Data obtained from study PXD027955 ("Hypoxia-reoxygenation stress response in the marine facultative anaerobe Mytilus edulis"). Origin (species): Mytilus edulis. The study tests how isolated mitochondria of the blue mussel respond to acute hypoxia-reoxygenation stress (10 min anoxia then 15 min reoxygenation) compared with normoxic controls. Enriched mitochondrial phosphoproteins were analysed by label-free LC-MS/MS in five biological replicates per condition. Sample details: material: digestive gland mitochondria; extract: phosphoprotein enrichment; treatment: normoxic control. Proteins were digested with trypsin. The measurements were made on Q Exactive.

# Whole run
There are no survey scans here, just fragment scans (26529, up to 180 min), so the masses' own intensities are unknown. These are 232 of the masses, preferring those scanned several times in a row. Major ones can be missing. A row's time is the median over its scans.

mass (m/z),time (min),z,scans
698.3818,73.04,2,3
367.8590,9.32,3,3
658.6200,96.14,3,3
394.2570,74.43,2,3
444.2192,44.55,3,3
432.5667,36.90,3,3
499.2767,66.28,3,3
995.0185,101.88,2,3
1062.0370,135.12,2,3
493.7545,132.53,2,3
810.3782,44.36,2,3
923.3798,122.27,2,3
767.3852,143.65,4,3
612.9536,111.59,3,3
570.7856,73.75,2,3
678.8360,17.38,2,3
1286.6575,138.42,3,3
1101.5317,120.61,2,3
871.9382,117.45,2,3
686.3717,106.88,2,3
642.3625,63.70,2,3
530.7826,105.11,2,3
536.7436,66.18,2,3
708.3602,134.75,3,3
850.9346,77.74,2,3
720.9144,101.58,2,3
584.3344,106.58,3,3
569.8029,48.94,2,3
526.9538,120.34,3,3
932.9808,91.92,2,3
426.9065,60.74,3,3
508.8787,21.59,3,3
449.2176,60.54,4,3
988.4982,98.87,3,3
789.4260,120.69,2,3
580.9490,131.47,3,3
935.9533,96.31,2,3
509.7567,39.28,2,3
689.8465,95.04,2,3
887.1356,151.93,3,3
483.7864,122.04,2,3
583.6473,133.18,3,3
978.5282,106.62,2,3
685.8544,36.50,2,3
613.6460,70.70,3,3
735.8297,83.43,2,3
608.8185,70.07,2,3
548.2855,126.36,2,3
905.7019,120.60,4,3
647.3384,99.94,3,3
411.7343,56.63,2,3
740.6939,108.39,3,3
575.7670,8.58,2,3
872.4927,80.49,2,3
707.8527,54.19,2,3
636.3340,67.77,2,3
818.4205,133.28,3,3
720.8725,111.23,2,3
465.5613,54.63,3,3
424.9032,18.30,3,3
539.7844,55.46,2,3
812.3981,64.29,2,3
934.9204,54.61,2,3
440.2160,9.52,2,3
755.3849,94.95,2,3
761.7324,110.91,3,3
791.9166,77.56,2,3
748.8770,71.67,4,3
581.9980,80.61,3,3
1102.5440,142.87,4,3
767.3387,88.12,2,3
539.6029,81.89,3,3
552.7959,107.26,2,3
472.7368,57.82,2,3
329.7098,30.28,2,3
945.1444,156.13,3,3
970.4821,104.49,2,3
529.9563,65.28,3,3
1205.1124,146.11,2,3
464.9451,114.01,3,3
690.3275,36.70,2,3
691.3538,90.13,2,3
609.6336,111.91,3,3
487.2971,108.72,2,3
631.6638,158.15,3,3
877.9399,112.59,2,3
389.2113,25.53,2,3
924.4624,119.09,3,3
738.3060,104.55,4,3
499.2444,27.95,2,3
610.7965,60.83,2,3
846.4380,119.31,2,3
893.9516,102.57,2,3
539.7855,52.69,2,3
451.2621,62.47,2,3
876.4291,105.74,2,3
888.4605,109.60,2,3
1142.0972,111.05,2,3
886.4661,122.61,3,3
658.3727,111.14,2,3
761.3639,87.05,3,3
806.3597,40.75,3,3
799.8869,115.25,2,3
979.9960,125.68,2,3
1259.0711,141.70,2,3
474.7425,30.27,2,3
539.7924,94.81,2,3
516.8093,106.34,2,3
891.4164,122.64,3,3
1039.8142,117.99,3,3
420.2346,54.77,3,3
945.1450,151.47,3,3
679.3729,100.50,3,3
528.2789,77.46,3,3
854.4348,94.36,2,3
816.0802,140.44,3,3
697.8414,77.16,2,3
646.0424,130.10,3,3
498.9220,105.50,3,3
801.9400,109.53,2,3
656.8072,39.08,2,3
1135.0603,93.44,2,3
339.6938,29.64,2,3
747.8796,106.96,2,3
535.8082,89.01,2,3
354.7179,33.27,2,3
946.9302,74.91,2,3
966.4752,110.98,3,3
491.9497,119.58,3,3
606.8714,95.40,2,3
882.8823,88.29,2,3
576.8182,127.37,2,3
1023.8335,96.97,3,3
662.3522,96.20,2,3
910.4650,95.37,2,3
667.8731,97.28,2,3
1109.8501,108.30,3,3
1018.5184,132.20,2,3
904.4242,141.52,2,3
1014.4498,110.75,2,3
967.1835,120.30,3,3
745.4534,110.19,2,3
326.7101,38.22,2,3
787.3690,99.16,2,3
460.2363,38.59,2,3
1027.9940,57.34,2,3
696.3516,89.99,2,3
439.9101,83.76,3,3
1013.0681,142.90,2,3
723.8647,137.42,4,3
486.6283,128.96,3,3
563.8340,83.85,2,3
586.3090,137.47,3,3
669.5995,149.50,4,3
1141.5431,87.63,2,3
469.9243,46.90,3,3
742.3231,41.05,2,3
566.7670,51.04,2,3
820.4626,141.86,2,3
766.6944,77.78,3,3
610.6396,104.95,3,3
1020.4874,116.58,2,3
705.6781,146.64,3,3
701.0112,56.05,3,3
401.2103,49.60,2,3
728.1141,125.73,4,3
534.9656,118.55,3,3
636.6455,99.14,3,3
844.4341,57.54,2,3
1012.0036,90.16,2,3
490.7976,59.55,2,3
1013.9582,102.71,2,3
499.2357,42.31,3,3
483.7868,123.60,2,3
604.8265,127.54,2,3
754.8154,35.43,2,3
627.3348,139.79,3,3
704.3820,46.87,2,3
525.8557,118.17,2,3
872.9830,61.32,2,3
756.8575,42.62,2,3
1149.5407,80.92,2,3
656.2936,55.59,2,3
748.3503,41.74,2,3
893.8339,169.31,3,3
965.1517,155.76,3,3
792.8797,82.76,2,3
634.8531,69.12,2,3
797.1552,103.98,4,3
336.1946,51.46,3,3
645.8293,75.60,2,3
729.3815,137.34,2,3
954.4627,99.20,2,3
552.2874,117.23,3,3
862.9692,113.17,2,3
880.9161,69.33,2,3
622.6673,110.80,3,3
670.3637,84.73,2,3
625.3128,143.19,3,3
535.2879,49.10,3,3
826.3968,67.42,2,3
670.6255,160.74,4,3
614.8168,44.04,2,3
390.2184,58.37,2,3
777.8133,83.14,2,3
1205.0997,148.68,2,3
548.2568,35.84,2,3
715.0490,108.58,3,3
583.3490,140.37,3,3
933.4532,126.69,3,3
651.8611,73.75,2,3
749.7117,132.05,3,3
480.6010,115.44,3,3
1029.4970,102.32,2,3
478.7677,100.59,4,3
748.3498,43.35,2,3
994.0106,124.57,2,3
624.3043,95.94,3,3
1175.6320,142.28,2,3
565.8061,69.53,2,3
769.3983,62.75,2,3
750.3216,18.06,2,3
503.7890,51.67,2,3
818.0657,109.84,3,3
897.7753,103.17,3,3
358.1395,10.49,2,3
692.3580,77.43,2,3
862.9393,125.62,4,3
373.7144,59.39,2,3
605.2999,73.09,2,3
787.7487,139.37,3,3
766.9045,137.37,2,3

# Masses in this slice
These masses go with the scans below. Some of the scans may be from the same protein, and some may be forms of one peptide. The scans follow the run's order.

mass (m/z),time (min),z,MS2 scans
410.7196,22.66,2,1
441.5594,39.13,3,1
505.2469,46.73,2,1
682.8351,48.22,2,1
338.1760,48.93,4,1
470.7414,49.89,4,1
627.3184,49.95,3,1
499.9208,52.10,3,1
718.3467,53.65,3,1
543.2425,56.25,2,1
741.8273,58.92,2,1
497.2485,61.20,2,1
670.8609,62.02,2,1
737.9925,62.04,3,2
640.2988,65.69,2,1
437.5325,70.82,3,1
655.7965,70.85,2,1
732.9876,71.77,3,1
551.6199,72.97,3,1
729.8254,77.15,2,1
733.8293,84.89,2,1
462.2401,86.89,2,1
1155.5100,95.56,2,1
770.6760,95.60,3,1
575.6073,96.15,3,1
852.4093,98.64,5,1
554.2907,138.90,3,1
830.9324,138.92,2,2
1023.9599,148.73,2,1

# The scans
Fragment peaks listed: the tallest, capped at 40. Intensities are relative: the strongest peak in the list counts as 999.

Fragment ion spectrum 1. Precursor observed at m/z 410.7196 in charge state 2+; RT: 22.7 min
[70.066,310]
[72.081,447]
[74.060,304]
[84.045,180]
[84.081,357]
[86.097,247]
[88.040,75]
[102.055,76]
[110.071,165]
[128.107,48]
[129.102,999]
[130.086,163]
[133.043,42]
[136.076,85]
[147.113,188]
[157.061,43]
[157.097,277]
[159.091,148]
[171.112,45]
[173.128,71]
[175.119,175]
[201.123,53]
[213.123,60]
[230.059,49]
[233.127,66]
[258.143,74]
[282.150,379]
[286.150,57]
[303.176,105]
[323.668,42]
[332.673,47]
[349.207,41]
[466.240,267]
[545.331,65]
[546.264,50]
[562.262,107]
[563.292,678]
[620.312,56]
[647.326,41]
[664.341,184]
Ions assigned: 175.119 is y1, 303.176 is y2, 466.240 is y3, 563.292 is y4, 282.150 is y4^2+, 664.341 is y5, 332.673 is y5^2+, 157.097 is b2, 258.143 is b3, 286.150 is y2-17, 546.264 is y4-17, 323.668 is y5-18^2+, 129.102 is a2, 173.128 is internal-VT-28, 201.123 is internal-VT, 70.066 is immonium P, 72.081 is immonium V, 74.060 is immonium T, 84.045 is immonium Q-17, 136.076 is immonium Y
Matches:
1) GVTPYQR 98%

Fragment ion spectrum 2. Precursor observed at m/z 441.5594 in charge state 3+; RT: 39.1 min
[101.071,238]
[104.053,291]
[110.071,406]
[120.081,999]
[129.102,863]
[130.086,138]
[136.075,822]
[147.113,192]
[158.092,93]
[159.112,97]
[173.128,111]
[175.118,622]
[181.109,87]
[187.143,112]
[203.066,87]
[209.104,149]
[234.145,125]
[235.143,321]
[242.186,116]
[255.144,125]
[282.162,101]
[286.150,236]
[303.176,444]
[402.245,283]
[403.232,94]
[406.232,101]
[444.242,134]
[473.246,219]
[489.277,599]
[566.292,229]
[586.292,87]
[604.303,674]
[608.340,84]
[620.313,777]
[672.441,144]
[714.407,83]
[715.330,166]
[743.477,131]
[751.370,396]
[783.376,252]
Ions assigned: 175.118 is y1, 303.176 is y2, 402.245 is y3, 489.277 is y4, 604.303 is y5, 242.186 is b2, 444.242 is b4, 158.092 is y1-17, 286.150 is y2-17, 586.292 is y5-18, 715.330 is y6-17, 101.071 is immonium Q, 120.081 is immonium F
Matches:
1) LKSDFQDSVQR 98%

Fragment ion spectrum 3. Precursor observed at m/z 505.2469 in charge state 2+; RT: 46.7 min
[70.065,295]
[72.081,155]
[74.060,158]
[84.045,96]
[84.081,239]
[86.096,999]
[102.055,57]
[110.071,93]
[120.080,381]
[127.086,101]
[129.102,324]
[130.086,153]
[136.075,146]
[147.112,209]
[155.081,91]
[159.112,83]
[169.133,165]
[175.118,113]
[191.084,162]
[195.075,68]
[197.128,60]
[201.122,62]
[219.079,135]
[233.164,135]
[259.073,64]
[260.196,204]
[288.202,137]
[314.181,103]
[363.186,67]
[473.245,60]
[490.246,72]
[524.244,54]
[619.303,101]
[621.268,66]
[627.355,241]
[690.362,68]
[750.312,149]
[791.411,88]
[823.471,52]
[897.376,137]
Ions assigned: 147.112 is y1, 260.196 is y2, 490.246 is y4, 690.362 is y6, 791.411 is y7, 219.079 is b2, 129.102 is y1-18, 130.086 is y1-17, 155.081 is b2-64, 191.084 is a2, 473.245 is parent-64^2+, 74.060 is immonium T, 84.081 is immonium K-17, 86.096 is immonium L/I
Matches:
1) M(+15.99)ATSIDDLK 99%

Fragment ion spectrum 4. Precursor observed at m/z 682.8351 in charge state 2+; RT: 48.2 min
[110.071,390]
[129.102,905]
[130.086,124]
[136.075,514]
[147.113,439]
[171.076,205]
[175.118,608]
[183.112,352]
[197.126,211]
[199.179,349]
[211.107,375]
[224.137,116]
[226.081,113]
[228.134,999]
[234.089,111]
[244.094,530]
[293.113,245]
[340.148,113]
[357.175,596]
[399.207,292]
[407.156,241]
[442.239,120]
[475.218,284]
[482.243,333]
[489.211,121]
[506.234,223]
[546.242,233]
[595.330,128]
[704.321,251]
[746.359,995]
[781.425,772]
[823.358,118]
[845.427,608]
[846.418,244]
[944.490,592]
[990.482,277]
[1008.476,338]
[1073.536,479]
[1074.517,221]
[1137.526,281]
Ions assigned: 175.118 is y1, 399.207 is y3, 546.242 is y4, 746.359 is y6, 845.427 is y7, 1137.526 is y9, 228.134 is b2, 357.175 is b3, 482.243 is y4-64, 595.330 is y5-64, 781.425 is y7-64, 944.490 is y8-64, 990.482 is y8-18, 1073.536 is y9-64, 211.107 is b2-17, 340.148 is b3-17, 226.081 is internal-NE-18, 244.094 is internal-NE, 293.113 is internal-EY, 407.156 is internal-NEY, 110.071 is immonium H, 136.075 is immonium Y
Matches:
1) LNEYVSLM(+15.99)SHR 99%

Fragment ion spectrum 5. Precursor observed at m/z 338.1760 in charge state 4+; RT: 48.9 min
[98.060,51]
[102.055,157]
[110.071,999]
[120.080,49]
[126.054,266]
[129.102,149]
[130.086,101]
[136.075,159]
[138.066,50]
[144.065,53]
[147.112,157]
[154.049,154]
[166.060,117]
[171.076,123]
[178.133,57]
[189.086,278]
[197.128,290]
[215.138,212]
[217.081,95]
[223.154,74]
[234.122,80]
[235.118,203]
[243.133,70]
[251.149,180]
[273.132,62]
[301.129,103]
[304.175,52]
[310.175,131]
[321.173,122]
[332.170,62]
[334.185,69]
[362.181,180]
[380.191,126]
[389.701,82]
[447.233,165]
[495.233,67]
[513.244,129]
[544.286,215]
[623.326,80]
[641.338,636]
Ions assigned: 147.112 is y1, 310.175 is y2, 447.233 is y3, 544.286 is y4, 641.338 is y5, 321.173 is y5^2+, 389.701 is y6^2+, 217.081 is b2, 129.102 is y1-18, 130.086 is y1-17, 189.086 is a2, 215.138 is internal-EL-28, 223.154 is internal-LH-28, 235.118 is internal-HP, 243.133 is internal-EL, 251.149 is internal-LH, 273.132 is internal-HY-28, 301.129 is internal-HY, 332.170 is internal-HPP, 362.181 is internal-ELH-18, 380.191 is internal-ELH, 495.233 is internal-PPHY, 102.055 is immonium E, 110.071 is immonium H, 136.075 is immonium Y
Matches:
1) SELELHPPHYK 99%

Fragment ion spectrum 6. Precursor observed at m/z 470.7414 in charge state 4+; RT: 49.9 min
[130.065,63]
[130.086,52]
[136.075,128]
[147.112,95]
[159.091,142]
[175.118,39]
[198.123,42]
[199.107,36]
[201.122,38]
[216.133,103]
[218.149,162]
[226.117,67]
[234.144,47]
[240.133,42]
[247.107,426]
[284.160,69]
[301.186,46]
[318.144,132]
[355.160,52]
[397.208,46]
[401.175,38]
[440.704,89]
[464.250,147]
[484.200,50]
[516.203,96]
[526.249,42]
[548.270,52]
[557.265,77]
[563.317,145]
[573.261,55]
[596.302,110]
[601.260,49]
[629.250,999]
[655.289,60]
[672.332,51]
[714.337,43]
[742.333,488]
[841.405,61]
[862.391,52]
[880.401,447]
Ions assigned: 147.112 is y1, 234.144 is y2, 397.208 is y3, 199.107 is y3^2+, 526.249 is y4, 655.289 is y5, 880.401 is y7, 440.704 is y7^2+, 548.270 is y9^2+, 672.332 is b5, 130.086 is y1-17, 216.133 is y2-18, 862.391 is y7-18, 596.302 is y10-17^2+, 355.160 is internal-PQE, 484.200 is internal-PQEE, 573.261 is internal-KEEW, 136.075 is immonium Y, 159.091 is immonium W
Matches:
1) VKEEWISKPQEEYSK 99%

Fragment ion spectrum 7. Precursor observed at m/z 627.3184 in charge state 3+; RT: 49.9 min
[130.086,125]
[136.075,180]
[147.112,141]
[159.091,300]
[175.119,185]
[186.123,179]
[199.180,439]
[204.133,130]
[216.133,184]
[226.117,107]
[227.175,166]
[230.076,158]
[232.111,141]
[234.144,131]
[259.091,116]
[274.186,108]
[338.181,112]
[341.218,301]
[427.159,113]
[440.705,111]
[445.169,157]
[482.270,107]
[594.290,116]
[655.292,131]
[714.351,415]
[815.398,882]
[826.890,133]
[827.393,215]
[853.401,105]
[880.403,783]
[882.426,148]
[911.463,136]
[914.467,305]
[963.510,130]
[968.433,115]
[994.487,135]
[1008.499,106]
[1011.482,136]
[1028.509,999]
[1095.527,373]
Same neutral mass as scan 6, in a different charge state and at about the same time. The peaks in common include scan 6's y1, y2, y5, y7 and y7^2+.
Ions assigned: 147.112 is y1, 234.144 is y2, 655.292 is y5, 880.403 is y7, 440.705 is y7^2+, 1008.499 is y8, 1095.527 is y9, 826.890 is y13^2+, 594.290 is y14^3+, 130.086 is y1-17, 216.133 is y2-18, 882.426 is y14-17^2+, 815.398 is b13-17^2+, 226.117 is internal-PQ, 259.091 is internal-EE, 427.159 is internal-EEW-18, 445.169 is internal-EEW, 136.075 is immonium Y, 159.091 is immonium W, 827.393 is y13^2+ 13C
Matches:
1) VKEEWISKPQEEYSK 99%

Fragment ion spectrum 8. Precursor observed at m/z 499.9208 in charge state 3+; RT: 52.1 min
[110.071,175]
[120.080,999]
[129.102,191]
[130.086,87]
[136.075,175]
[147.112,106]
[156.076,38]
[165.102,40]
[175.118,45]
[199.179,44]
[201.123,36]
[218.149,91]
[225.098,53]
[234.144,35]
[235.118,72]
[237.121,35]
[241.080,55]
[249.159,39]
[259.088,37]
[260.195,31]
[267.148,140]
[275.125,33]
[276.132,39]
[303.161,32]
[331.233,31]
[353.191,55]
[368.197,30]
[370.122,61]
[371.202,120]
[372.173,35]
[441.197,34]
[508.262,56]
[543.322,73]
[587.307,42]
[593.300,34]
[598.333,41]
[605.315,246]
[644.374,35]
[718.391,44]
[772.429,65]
Ions assigned: 147.112 is y1, 234.144 is y2, 371.202 is y3, 508.262 is y4, 605.315 is y5, 303.161 is y5^2+, 718.391 is y6, 129.102 is y1-18, 130.086 is y1-17, 353.191 is y3-18, 587.307 is y5-18, 593.300 is y10-18^2+, 267.148 is a2, 225.098 is internal-HS, 235.118 is internal-PH, 275.125 is internal-HH, 276.132 is internal-FQ, 110.071 is immonium H, 120.080 is immonium F
Matches:
1) FFQEEVLPHHSK 99%

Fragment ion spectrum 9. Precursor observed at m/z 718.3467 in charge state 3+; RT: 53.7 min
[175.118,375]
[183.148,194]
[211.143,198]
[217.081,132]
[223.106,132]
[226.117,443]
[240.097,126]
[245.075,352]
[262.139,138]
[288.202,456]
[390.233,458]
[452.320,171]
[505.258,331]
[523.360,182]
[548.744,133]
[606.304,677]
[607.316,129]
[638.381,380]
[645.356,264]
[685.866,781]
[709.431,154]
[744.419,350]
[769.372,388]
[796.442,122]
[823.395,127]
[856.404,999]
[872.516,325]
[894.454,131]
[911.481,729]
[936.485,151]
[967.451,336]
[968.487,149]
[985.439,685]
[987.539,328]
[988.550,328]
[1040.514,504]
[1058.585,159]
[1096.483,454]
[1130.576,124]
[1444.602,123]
Ions assigned: 262.139 is y2, 390.233 is y3, 505.258 is y4, 606.304 is y5, 769.372 is y6, 856.404 is y7, 985.439 is y8, 1444.602 is y12, 452.320 is b4, 523.360 is b5, 638.381 is b6, 709.431 is b7, 796.442 is b8, 911.481 is b9, 1040.514 is b10, 967.451 is y8-18, 1096.483 is y9-17, 548.744 is y9-17^2+, 894.454 is b9-17, 183.148 is internal-PL-28, 211.143 is internal-PL, 217.081 is internal-ES, 245.075 is internal-DE
Matches:
1) KPLLADASDEQESYTDKDK 99%

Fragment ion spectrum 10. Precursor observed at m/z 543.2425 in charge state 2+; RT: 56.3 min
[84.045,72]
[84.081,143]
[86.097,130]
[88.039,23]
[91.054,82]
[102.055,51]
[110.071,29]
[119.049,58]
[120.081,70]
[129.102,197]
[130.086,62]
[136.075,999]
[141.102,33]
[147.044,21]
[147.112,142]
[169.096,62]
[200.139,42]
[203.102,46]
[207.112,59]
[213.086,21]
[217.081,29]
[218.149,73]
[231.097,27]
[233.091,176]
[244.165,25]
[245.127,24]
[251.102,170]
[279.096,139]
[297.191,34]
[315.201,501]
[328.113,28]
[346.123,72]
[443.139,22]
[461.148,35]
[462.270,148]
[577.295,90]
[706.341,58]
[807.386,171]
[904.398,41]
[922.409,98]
Ions assigned: 147.112 is y1, 218.149 is y2, 315.201 is y3, 462.270 is y4, 577.295 is y5, 706.341 is y6, 807.386 is y7, 922.409 is y8, 279.096 is b2, 129.102 is y1-18, 130.086 is y1-17, 200.139 is y2-18, 297.191 is y3-18, 904.398 is y8-18, 251.102 is a2, 141.102 is internal-PA-28, 169.096 is internal-PA, 203.102 is internal-TE-28, 213.086 is internal-TE-18, 217.081 is internal-DT, 231.097 is internal-TE, 245.127 is internal-FP, 328.113 is internal-DTE-18, 346.123 is internal-DTE, 461.148 is internal-DTED, 84.045 is immonium E-18, 84.081 is immonium K-17, 88.039 is immonium D, 102.055 is immonium E, 120.081 is immonium F, 136.075 is immonium Y
Matches:
1) YDTEDFPAK 99%

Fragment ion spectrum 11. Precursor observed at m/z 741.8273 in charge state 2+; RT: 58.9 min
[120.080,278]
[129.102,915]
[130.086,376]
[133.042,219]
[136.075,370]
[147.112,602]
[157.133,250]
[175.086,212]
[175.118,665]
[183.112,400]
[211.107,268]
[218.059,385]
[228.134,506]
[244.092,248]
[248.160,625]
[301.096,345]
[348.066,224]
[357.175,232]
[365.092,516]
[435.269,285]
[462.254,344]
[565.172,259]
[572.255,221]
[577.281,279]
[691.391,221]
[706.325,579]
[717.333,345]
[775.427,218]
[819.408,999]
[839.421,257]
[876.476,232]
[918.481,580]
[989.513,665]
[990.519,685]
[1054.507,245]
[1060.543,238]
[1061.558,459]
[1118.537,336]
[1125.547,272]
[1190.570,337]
Ions assigned: 147.112 is y1, 248.160 is y2, 462.254 is y4, 577.281 is y5, 706.325 is y6, 819.408 is y7, 918.481 is y8, 989.513 is y9, 218.059 is b2, 365.092 is b3, 565.172 is b5, 129.102 is y1-18, 130.086 is y1-17, 301.096 is b3-64, 133.042 is a1, 990.519 is y9 13C
Matches:
1) C(+57.02)GM(+15.99)EAVIEDDVTK 99%

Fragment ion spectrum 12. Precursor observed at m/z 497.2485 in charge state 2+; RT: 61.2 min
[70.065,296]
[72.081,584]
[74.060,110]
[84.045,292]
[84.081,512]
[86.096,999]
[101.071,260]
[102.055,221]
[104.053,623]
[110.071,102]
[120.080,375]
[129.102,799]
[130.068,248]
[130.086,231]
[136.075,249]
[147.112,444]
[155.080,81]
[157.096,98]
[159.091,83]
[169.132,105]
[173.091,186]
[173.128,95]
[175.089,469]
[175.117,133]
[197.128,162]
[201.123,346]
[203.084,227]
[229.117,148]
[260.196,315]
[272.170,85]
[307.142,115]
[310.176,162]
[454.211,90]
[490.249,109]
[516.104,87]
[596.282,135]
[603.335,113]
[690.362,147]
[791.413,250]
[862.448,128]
Relative to scan 3, this peptide measures about 16.00 Da lighter. The peaks in common include that scan's y1, y2, y4, y6 and y7. Moved by the same mass: that scan's b2 to 203.084.
Ions assigned: 147.112 is y1, 260.196 is y2, 490.249 is y4, 603.335 is y5, 690.362 is y6, 791.413 is y7, 862.448 is y8, 203.084 is b2, 129.102 is y1-18, 130.086 is y1-17, 175.089 is a2, 74.060 is immonium T, 84.081 is immonium K-17, 86.096 is immonium L/I, 104.053 is immonium M
Matches:
1) MATSIDDLK 99%

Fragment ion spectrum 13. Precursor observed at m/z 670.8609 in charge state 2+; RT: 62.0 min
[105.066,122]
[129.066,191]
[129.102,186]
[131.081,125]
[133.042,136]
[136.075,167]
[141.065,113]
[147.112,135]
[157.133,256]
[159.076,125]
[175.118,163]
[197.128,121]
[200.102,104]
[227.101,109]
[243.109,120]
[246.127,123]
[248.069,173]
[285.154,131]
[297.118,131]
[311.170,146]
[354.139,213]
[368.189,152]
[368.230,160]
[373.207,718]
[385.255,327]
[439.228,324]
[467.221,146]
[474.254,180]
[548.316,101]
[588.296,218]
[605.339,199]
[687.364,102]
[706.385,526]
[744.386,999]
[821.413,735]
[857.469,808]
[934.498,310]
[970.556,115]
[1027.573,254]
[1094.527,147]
Ions assigned: 147.112 is y1, 373.207 is y3, 474.254 is y4, 588.296 is y5, 687.364 is y6, 744.386 is y7, 857.469 is y8, 970.556 is y9, 1027.573 is y10, 129.066 is b2, 200.102 is b3, 129.102 is y1-18, 297.118 is b4-17, 354.139 is b5-17, 467.221 is b6-17, 227.101 is internal-PE, 243.109 is internal-GAN, 285.154 is internal-NGL
Matches:
1) AGANGLLGVNTPEK 99%

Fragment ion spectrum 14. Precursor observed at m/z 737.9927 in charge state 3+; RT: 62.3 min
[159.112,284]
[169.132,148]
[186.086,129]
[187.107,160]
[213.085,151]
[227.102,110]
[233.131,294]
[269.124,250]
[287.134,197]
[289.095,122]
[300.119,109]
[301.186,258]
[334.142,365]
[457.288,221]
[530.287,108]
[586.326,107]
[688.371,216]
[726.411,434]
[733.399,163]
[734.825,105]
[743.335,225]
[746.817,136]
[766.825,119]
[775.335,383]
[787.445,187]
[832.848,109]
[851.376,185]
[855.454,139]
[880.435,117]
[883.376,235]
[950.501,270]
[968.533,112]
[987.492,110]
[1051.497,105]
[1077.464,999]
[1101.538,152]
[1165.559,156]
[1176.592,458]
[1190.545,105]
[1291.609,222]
Ions assigned: 301.186 is y3, 457.288 is y4, 586.326 is y5, 733.399 is y6, 880.435 is y7, 1051.497 is y9, 746.817 is y13^2+, 775.335 is y14^2+, 832.848 is y15^2+, 883.376 is y16^2+, 187.107 is b2, 334.142 is b3, 987.492 is y9-64, 1101.538 is y10-64, 743.335 is y14-64^2+, 766.825 is y14-17^2+, 851.376 is y16-64^2+, 159.112 is a2
Matches:
1) SVM(+15.99)ITDGPDDNGNM(+15.99)FERPGK 99%

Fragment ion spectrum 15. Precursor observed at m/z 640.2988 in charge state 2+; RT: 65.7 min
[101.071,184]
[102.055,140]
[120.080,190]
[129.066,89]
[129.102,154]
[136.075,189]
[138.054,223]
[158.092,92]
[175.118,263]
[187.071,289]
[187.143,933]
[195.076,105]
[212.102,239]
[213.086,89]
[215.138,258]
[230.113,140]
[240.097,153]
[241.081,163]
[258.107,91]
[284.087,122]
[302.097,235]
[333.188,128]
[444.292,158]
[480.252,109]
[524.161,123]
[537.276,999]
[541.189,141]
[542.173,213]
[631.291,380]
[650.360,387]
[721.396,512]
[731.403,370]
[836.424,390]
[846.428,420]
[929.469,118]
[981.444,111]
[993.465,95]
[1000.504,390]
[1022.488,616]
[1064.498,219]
Ions assigned: 175.118 is y1, 333.188 is y3, 480.252 is y4, 537.276 is y5, 650.360 is y6, 721.396 is y7, 836.424 is y8, 1022.488 is y10, 258.107 is b2, 158.092 is y1-17, 240.097 is b2-18, 241.081 is b2-17, 541.189 is b5-18, 542.173 is b5-17, 101.071 is a1, 230.113 is a2, 631.291 is parent-18^2+, 187.071 is internal-EG, 284.087 is internal-GED-18, 302.097 is internal-GED, 102.055 is immonium E, 120.080 is immonium F
Matches:
1) QEGEDAIGFASR 99%

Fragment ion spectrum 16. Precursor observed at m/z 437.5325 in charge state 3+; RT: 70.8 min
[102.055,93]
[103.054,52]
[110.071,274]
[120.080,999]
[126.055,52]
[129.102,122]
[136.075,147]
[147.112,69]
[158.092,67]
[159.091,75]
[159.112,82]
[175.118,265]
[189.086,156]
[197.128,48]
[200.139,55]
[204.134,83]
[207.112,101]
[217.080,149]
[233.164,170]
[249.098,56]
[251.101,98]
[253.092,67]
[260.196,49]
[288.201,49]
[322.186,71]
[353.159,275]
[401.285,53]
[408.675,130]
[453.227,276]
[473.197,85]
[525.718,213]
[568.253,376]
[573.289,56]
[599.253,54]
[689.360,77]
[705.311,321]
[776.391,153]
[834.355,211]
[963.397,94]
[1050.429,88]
Ions assigned: 175.118 is y1, 322.186 is y2, 453.227 is y3, 568.253 is y4, 705.311 is y5, 353.159 is y5^2+, 834.355 is y6, 963.397 is y7, 1050.429 is y8, 525.718 is y8^2+, 599.253 is y9^2+, 158.092 is y1-17, 408.675 is y6-18^2+, 473.197 is y7-18^2+, 233.164 is a2, 189.086 is internal-SE-28, 217.080 is internal-SE, 253.092 is internal-HD, 102.055 is immonium E, 110.071 is immonium H, 120.080 is immonium F
Matches:
1) IFSEEHDMFR 99%

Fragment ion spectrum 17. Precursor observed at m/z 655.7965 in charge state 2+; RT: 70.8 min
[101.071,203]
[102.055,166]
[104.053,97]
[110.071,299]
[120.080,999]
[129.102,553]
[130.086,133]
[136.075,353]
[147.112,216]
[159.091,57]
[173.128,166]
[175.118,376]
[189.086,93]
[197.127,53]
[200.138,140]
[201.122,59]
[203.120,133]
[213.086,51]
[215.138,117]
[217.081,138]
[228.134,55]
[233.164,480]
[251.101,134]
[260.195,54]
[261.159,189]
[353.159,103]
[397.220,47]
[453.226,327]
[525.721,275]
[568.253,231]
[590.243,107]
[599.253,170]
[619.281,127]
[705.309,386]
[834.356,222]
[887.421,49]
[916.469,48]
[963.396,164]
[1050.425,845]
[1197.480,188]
The same neutral mass as scan 16, at another charge and at about the same time. The peaks in common include scan 16's y4, y5, y5^2+, y6, y7, y8, y8^2+ and y9^2+.
Ions assigned: 175.118 is y1, 453.226 is y3, 568.253 is y4, 705.309 is y5, 353.159 is y5^2+, 834.356 is y6, 963.396 is y7, 1050.425 is y8, 525.721 is y8^2+, 599.253 is y9^2+, 261.159 is b2, 590.243 is y9-18^2+, 233.164 is a2, 189.086 is internal-SE-28, 217.081 is internal-SE, 102.055 is immonium E, 104.053 is immonium M, 110.071 is immonium H, 120.080 is immonium F
Matches:
1) IFSEEHDMFR 99%

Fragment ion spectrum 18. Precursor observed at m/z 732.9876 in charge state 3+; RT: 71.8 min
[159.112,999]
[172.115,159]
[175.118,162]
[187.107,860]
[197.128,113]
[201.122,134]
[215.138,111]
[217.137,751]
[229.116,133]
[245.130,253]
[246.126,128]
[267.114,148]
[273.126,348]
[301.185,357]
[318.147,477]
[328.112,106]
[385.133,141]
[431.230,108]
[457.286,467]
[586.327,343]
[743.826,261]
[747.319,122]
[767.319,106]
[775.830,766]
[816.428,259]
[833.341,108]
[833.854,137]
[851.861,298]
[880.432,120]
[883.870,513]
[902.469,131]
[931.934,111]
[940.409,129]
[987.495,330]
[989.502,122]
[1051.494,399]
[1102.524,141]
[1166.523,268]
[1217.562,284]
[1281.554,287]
Against scan 14, the neutral mass is about 15.02 Da lighter. Recurring here: scan 14's b2, y3, y4, y5, y7 and y9.
Ions assigned: 301.185 is y3, 457.286 is y4, 586.327 is y5, 880.432 is y7, 1051.494 is y9, 1166.523 is y10, 1281.554 is y11, 747.319 is y13^2+, 775.830 is y14^2+, 833.341 is y15^2+, 883.870 is y16^2+, 940.409 is y17^2+, 187.107 is b2, 318.147 is b3, 431.230 is b4, 987.495 is y9-64, 1102.524 is y10-64, 743.826 is y14-64^2+, 767.319 is y14-17^2+, 851.861 is y16-64^2+, 159.112 is a2, 197.128 is internal-IT-18, 215.138 is internal-IT, 217.137 is internal-MI-28, 245.130 is internal-MI, 328.112 is internal-PDD, 385.133 is internal-DGPD
Matches:
1) SVMITDGPDDN(+0.98)GNM(+15.99)FERPGK 98%

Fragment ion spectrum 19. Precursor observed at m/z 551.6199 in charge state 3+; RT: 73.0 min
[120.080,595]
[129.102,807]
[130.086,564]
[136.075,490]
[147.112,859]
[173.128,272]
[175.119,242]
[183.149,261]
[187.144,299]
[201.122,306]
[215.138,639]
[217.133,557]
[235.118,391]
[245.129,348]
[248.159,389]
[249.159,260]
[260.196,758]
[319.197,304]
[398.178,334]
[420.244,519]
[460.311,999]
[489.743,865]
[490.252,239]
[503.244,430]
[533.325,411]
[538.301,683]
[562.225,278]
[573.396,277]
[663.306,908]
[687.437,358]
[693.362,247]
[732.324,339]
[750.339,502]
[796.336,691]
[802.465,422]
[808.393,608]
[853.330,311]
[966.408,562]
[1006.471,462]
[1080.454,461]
Ions assigned: 147.112 is y1, 260.196 is y2, 187.144 is y3^2+, 460.311 is y4, 573.396 is y5, 687.437 is y6, 802.465 is y7, 217.133 is b3^2+, 663.306 is b5, 750.339 is b6, 966.408 is b8, 1080.454 is b9, 129.102 is y1-18, 130.086 is y1-17, 732.324 is b6-18, 249.159 is a2, 173.128 is internal-IS-28, 201.122 is internal-IS, 136.075 is immonium Y
Matches:
1) IYRDDSTDNISILK 99%

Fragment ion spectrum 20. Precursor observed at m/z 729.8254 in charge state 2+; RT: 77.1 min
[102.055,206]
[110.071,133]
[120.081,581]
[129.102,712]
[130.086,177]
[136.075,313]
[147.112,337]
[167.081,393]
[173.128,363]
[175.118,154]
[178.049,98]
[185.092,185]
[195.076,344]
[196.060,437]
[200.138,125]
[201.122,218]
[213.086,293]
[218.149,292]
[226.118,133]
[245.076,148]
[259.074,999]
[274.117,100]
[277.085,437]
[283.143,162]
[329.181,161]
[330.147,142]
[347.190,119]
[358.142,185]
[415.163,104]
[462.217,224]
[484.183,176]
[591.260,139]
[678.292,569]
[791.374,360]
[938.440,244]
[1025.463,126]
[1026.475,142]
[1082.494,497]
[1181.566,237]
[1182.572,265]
Ions assigned: 147.112 is y1, 218.149 is y2, 347.190 is y3, 462.217 is y4, 591.260 is y5, 678.292 is y6, 791.374 is y7, 938.440 is y8, 1082.494 is y10, 1181.566 is y11, 277.085 is b2, 129.102 is y1-18, 130.086 is y1-17, 200.138 is y2-18, 201.122 is y2-17, 329.181 is y3-18, 213.086 is b2-64, 259.074 is b2-18, 358.142 is b3-18, 415.163 is b4-18, 102.055 is a1, 245.076 is internal-ED, 120.081 is immonium F, 1182.572 is y11 13C
Matches:
1) EM(+15.99)VGSFLSEDEAK as its M+1 isotope 99%

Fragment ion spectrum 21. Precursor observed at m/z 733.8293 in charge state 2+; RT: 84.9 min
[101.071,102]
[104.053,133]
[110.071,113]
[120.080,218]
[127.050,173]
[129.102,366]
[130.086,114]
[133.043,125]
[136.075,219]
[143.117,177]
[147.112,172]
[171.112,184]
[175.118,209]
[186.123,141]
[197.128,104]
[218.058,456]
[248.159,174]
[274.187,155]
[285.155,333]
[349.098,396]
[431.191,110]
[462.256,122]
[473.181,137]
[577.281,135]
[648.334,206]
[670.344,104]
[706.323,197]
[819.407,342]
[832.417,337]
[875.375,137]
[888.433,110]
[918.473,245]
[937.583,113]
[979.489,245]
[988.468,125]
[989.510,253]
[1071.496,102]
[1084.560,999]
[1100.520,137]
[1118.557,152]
Compared with scan 11, this peptide measures about 16.00 Da lighter. The peaks in common include that scan's y1, y2, y4, y5, y6, y7, y8 and y9. Shifted by that mass: scan 11's b3 to 349.098.
Ions assigned: 147.112 is y1, 248.159 is y2, 462.256 is y4, 577.281 is y5, 706.323 is y6, 819.407 is y7, 918.473 is y8, 989.510 is y9, 1118.557 is y10, 218.058 is b2, 349.098 is b3, 129.102 is y1-18, 130.086 is y1-17, 133.043 is a1, 431.191 is internal-MEAV, 104.053 is immonium M
Matches:
1) C(+57.02)GMEAVIEDDVTK 99%

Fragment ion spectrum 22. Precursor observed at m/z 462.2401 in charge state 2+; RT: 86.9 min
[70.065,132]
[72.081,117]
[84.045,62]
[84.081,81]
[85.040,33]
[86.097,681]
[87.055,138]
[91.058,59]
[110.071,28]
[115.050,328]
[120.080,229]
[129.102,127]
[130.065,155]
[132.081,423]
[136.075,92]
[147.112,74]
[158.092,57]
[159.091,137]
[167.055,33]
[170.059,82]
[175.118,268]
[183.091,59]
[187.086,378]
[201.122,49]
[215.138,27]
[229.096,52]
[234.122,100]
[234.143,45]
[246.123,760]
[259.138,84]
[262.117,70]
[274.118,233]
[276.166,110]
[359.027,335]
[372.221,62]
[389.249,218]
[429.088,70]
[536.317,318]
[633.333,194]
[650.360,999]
Ions assigned: 175.118 is y1, 276.166 is y2, 389.249 is y3, 536.317 is y4, 650.360 is y5, 274.118 is b2, 158.092 is y1-17, 259.138 is y2-17, 372.221 is y3-17, 633.333 is y5-17, 246.123 is a2, 215.138 is internal-LT, 234.122 is internal-NF-28, 262.117 is internal-NF, 86.097 is immonium L/I, 87.055 is immonium N, 120.080 is immonium F, 159.091 is immonium W
Matches:
1) SWNFLTR 99%

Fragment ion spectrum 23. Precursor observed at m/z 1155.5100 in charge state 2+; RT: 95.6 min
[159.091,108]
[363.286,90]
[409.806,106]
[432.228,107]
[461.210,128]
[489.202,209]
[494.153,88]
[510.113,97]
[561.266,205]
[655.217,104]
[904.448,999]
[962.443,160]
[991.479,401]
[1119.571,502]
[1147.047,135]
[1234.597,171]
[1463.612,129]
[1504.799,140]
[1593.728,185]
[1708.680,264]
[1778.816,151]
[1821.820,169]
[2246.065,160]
Ions assigned: 432.228 is y3, 561.266 is y4, 904.448 is y7, 991.479 is y8, 1119.571 is y9, 1234.597 is y10, 1593.728 is y13, 1821.820 is y15, 489.202 is b5, 461.210 is a5, 159.091 is immonium W
Matches:
1) SSAGWLDEDDDKSPFVEQER 90%

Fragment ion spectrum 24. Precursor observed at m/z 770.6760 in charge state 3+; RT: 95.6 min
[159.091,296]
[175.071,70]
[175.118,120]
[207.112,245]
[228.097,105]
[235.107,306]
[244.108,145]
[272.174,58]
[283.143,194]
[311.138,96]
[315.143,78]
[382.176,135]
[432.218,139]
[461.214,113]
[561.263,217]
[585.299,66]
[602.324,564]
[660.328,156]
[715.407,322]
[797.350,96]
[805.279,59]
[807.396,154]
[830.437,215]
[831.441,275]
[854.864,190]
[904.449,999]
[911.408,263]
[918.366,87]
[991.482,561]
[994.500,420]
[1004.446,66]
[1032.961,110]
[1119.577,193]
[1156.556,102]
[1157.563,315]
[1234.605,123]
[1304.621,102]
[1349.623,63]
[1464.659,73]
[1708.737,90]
The same neutral mass as scan 23, in a different charge state and at about the same time. Recurring here: that scan's y3, y4, y7, y8, y9 and y10.
Ions assigned: 175.118 is y1, 432.218 is y3, 561.263 is y4, 660.328 is y5, 807.396 is y6, 904.449 is y7, 991.482 is y8, 1119.577 is y9, 1234.605 is y10, 1349.623 is y11, 1464.659 is y12, 797.350 is y13^2+, 1708.737 is y14, 854.864 is y14^2+, 911.408 is y15^2+, 1004.446 is y16^2+, 1032.961 is y17^2+, 175.071 is b2, 228.097 is b3-18, 244.108 is internal-GW, 315.143 is internal-AGW, 159.091 is immonium W
Matches:
1) SSAGWLDEDDDKSPFVEQER 99%

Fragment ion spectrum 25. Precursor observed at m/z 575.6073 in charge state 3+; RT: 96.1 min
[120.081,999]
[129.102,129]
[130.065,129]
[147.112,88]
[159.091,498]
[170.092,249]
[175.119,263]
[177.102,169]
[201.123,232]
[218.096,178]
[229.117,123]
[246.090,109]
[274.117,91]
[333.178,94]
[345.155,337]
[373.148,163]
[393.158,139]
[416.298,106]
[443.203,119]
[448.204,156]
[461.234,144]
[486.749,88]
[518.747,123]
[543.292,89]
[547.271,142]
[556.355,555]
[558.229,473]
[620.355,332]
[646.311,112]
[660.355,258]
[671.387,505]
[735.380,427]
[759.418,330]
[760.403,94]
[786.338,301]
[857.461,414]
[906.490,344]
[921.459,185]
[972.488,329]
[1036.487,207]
Ions assigned: 175.119 is y1, 416.298 is y3, 620.355 is y5, 735.380 is y6, 921.459 is y7, 461.234 is y7^2+, 1036.487 is y8, 518.747 is y8^2+, 556.355 is y5-64, 671.387 is y6-64, 857.461 is y7-64, 972.488 is y8-64, 486.749 is y8-64^2+, 373.148 is b4-17, 443.203 is b5-18, 558.229 is b6-18, 786.338 is b8-18, 201.123 is internal-DL-28, 229.117 is internal-DL, 120.081 is immonium F, 159.091 is immonium W
Matches:
1) QGGFADLDWDGM(+15.99)LKR 90%

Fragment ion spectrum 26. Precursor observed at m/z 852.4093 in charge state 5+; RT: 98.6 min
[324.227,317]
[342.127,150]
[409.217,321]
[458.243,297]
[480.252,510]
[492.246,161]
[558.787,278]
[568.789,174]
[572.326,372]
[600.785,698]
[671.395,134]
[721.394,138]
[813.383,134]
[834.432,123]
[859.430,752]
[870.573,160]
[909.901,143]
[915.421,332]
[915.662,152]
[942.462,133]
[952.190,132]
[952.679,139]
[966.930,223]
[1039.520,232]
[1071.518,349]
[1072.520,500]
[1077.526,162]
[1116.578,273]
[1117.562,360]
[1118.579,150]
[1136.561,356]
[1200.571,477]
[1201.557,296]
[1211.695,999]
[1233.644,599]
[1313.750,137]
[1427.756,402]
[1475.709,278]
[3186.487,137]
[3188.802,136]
Ions assigned: 859.430 is y7, 1200.571 is y10, 600.785 is y10^2+, 909.901 is y15^2+, 1071.518 is y18^2+, 1475.709 is b13, 942.462 is y8-64, 1039.520 is y9-64, 568.789 is y10-64^2+, 324.227 is internal-PII, 342.127 is internal-PDE
Matches:
1) GAPIIFPDEYDEKPNDANKPLIMDDEKPPM(+15.99)PPPEYTR as its M+2 isotope 35%
2) GAPIIFPDEYDEKPNDAN(+0.98)KPLIMDDEKPPM(+15.99)PPPEYTR as its M+1 isotope 10%
3) GAPIIFPDEYDEKPN(+0.98)DANKPLIMDDEKPPM(+15.99)PPPEYTR as its M+1 isotope 10%
The extra dalton could be deamidation or an isotope peak.

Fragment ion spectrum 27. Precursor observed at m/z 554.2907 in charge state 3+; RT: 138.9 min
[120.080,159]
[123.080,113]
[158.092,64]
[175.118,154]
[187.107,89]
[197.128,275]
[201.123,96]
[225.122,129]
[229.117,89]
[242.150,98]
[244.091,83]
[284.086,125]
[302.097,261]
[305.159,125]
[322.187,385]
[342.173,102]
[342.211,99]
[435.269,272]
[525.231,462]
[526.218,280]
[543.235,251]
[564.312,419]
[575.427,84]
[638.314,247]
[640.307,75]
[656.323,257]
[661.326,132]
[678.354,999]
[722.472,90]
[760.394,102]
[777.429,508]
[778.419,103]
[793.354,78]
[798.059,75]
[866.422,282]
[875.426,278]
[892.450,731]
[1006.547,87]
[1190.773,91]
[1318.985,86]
Ions assigned: 175.118 is y1, 322.187 is y2, 435.269 is y3, 564.312 is y4, 678.354 is y5, 777.429 is y6, 892.450 is y7, 242.150 is b2, 543.235 is b5, 656.323 is b6, 158.092 is y1-17, 305.159 is y2-17, 661.326 is y5-17, 760.394 is y6-17, 875.426 is y7-17, 225.122 is b2-17, 525.231 is b5-18, 526.218 is b5-17, 638.314 is b6-18, 866.422 is b8-18, 201.123 is internal-DI-28, 229.117 is internal-DI, 244.091 is internal-NE, 284.086 is internal-EGD-18, 302.097 is internal-EGD, 120.080 is immonium F
Matches:
1) QLEGDILDVNEIFR 99%

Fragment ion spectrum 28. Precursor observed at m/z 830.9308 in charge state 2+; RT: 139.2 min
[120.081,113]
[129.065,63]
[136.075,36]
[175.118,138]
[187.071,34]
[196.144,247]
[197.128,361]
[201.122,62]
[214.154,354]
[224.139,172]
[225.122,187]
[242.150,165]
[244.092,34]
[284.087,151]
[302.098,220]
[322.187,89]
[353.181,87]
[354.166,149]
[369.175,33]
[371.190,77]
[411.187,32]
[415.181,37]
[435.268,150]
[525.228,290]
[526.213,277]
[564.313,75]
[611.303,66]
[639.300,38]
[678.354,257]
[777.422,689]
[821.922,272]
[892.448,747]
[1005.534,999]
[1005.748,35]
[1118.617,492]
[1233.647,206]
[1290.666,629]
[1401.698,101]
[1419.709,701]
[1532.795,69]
The same neutral mass as scan 27, in a different charge state and at about the same time. Shared peaks include scan 27's b2, y1, y2, y3, y4, y5, y6 and y7.
Ions assigned: 175.118 is y1, 322.187 is y2, 435.268 is y3, 564.313 is y4, 678.354 is y5, 777.422 is y6, 892.448 is y7, 1005.534 is y8, 1118.617 is y9, 1233.647 is y10, 1290.666 is y11, 1419.709 is y12, 1532.795 is y13, 242.150 is b2, 371.190 is b3, 1401.698 is y12-18, 224.139 is b2-18, 225.122 is b2-17, 353.181 is b3-18, 354.166 is b3-17, 411.187 is b4-17, 525.228 is b5-18, 526.213 is b5-17, 639.300 is b6-17, 214.154 is a2, 821.922 is parent-18^2+, 187.071 is internal-EG, 244.092 is internal-NE, 284.087 is internal-EGD-18, 302.098 is internal-EGD, 415.181 is internal-LEGD, 120.081 is immonium F
Matches:
1) QLEGDILDVNEIFR 99%

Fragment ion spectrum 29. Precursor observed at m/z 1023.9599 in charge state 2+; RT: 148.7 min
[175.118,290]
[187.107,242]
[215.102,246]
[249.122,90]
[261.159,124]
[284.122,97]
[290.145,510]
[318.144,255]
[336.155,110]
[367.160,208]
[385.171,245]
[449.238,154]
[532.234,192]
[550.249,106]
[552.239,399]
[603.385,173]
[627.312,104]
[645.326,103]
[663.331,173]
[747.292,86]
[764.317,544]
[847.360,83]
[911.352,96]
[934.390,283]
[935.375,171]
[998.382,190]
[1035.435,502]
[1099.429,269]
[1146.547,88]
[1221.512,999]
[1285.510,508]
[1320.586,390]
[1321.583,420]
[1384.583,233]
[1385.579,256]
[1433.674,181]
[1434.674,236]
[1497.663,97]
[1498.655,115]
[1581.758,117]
Ions assigned: 175.118 is y1, 290.145 is y2, 552.239 is y4, 764.317 is y6, 911.352 is y7, 998.382 is y8, 1099.429 is y9, 1285.510 is y10, 1384.583 is y11, 1497.663 is y12, 215.102 is b2, 550.249 is b5, 663.331 is b6, 747.292 is y6-17, 847.360 is y7-64, 934.390 is y8-64, 1035.435 is y9-64, 1221.512 is y10-64, 1320.586 is y11-64, 284.122 is b3-18, 385.171 is b4-18, 532.234 is b5-18, 645.326 is b6-18, 187.107 is a2, 249.122 is internal-TF, 261.159 is internal-FL, 318.144 is internal-STF-18, 336.155 is internal-STF, 449.238 is internal-STFL, 1321.583 is y11-64 13C, 1385.579 is y11 13C, 1498.655 is y12 13C
Matches:
1) DVSTFLVWTSM(+15.99)PDFDDR 99%

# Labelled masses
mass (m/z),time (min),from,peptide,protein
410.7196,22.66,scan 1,GVTPYQR,AQP4 (A0A8S3TND3)
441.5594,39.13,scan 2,LKSDFQDSVQR,STX7 (A0A8S3T341)
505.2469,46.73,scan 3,M(+15.99)ATSIDDLK,AQP4 (A0A8S3TND3)
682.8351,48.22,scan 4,LNEYVSLM(+15.99)SHR,GPAT3_4 (A0A8S3PYT2)
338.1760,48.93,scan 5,SELELHPPHYK,CYC1 (A0A8S3S9P6)
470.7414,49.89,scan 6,VKEEWISKPQEEYSK,GPAT3_4 (A0A8S3PYT2)
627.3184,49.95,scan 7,VKEEWISKPQEEYSK,GPAT3_4 (A0A8S3PYT2)
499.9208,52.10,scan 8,FFQEEVLPHHSK,"Long-chain specific acyl-CoA dehydrogenase, mitochondrial (A0A8S3TNH9)"
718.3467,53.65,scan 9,KPLLADASDEQESYTDKDK,ABCB1 (A0A8S3SME4)
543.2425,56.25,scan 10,YDTEDFPAK,AQP4 (A0A8S3TND3)
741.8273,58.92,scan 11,C(+57.02)GM(+15.99)EAVIEDDVTK,GPAT3_4 (A0A8S3PYT2)
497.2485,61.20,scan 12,MATSIDDLK,AQP4 (A0A8S3TND3)
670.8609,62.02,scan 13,AGANGLLGVNTPEK,"Long-chain specific acyl-CoA dehydrogenase, mitochondrial (A0A8S3TNH9)"
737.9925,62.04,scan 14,SVM(+15.99)ITDGPDDNGNM(+15.99)FERPGK,CYC1 (A0A8S3S9P6)
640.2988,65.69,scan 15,QEGEDAIGFASR,GPAT3_4 (A0A8S3PYT2)
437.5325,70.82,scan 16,IFSEEHDMFR,"Long-chain specific acyl-CoA dehydrogenase, mitochondrial (A0A8S3TNH9)"
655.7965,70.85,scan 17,IFSEEHDMFR,"Long-chain specific acyl-CoA dehydrogenase, mitochondrial (A0A8S3TNH9)"
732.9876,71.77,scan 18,SVMITDGPDDN(+0.98)GNM(+15.99)FERPGK,CYC1 (A0A8S3S9P6)
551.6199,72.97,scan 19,IYRDDSTDNISILK,Dystroglycan 1 (A0A8S3T149)
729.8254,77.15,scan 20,EM(+15.99)VGSFLSEDEAK as its M+1 isotope,CYC1 (A0A8S3S9P6)
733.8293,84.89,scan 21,C(+57.02)GMEAVIEDDVTK,GPAT3_4 (A0A8S3PYT2)
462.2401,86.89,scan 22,SWNFLTR,GPAT3_4 (A0A8S3PYT2)
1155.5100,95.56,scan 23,SSAGWLDEDDDKSPFVEQER,STX7 (A0A8S3T341)
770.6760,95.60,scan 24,SSAGWLDEDDDKSPFVEQER,STX7 (A0A8S3T341)
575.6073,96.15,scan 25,QGGFADLDWDGM(+15.99)LKR,GPAT3_4 (A0A8S3PYT2)
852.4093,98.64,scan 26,GAPIIFPDEYDEKPNDANKPLIMDDEKPPM(+15.99)PPPEYTR as its M+2 isotope (only a guess),"Dystroglycan 1 (A0A8S3T149), if the peptide is right"
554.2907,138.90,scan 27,QLEGDILDVNEIFR,STX7 (A0A8S3T341)
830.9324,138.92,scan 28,QLEGDILDVNEIFR,STX7 (A0A8S3T341)
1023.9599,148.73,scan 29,DVSTFLVWTSM(+15.99)PDFDDR,CYC1 (A0A8S3S9P6)

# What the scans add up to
- Scans 1, 3, 10 and 12: 3 peptides of AQP4 (MEDL_45480, A0A8S3TND3). These scans cover residues 1-9, 113-119 and 248-256 of its 291 residues.
- Scans 2, 23, 24, 27 and 28: 3 peptides of STX7 (MEDL_38127, A0A8S3T341). These scans cover residues 55-65, 90-109 and 137-150 of its 221 residues.
- Scans 4, 6, 7, 11, 15, 21, 22 and 25: 6 peptides of GPAT3_4 (MEDL_2351, A0A8S3PYT2). These scans cover residues 121-133, 142-148, 209-219, 393-404, 412-426 and 429-443 of its 448 residues.
- Scans 5, 14, 18, 20 and 29: 4 peptides of CYC1 (MEDL_29731, A0A8S3S9P6). These scans cover residues 65-75, 114-126, 131-150 and 249-265 of its 305 residues.
- Scans 8, 13, 16 and 17: 3 peptides of Long-chain specific acyl-CoA dehydrogenase, mitochondrial (MEDL_44626, A0A8S3TNH9). These scans cover residues 59-68, 74-85 and 100-113 of its 436 residues.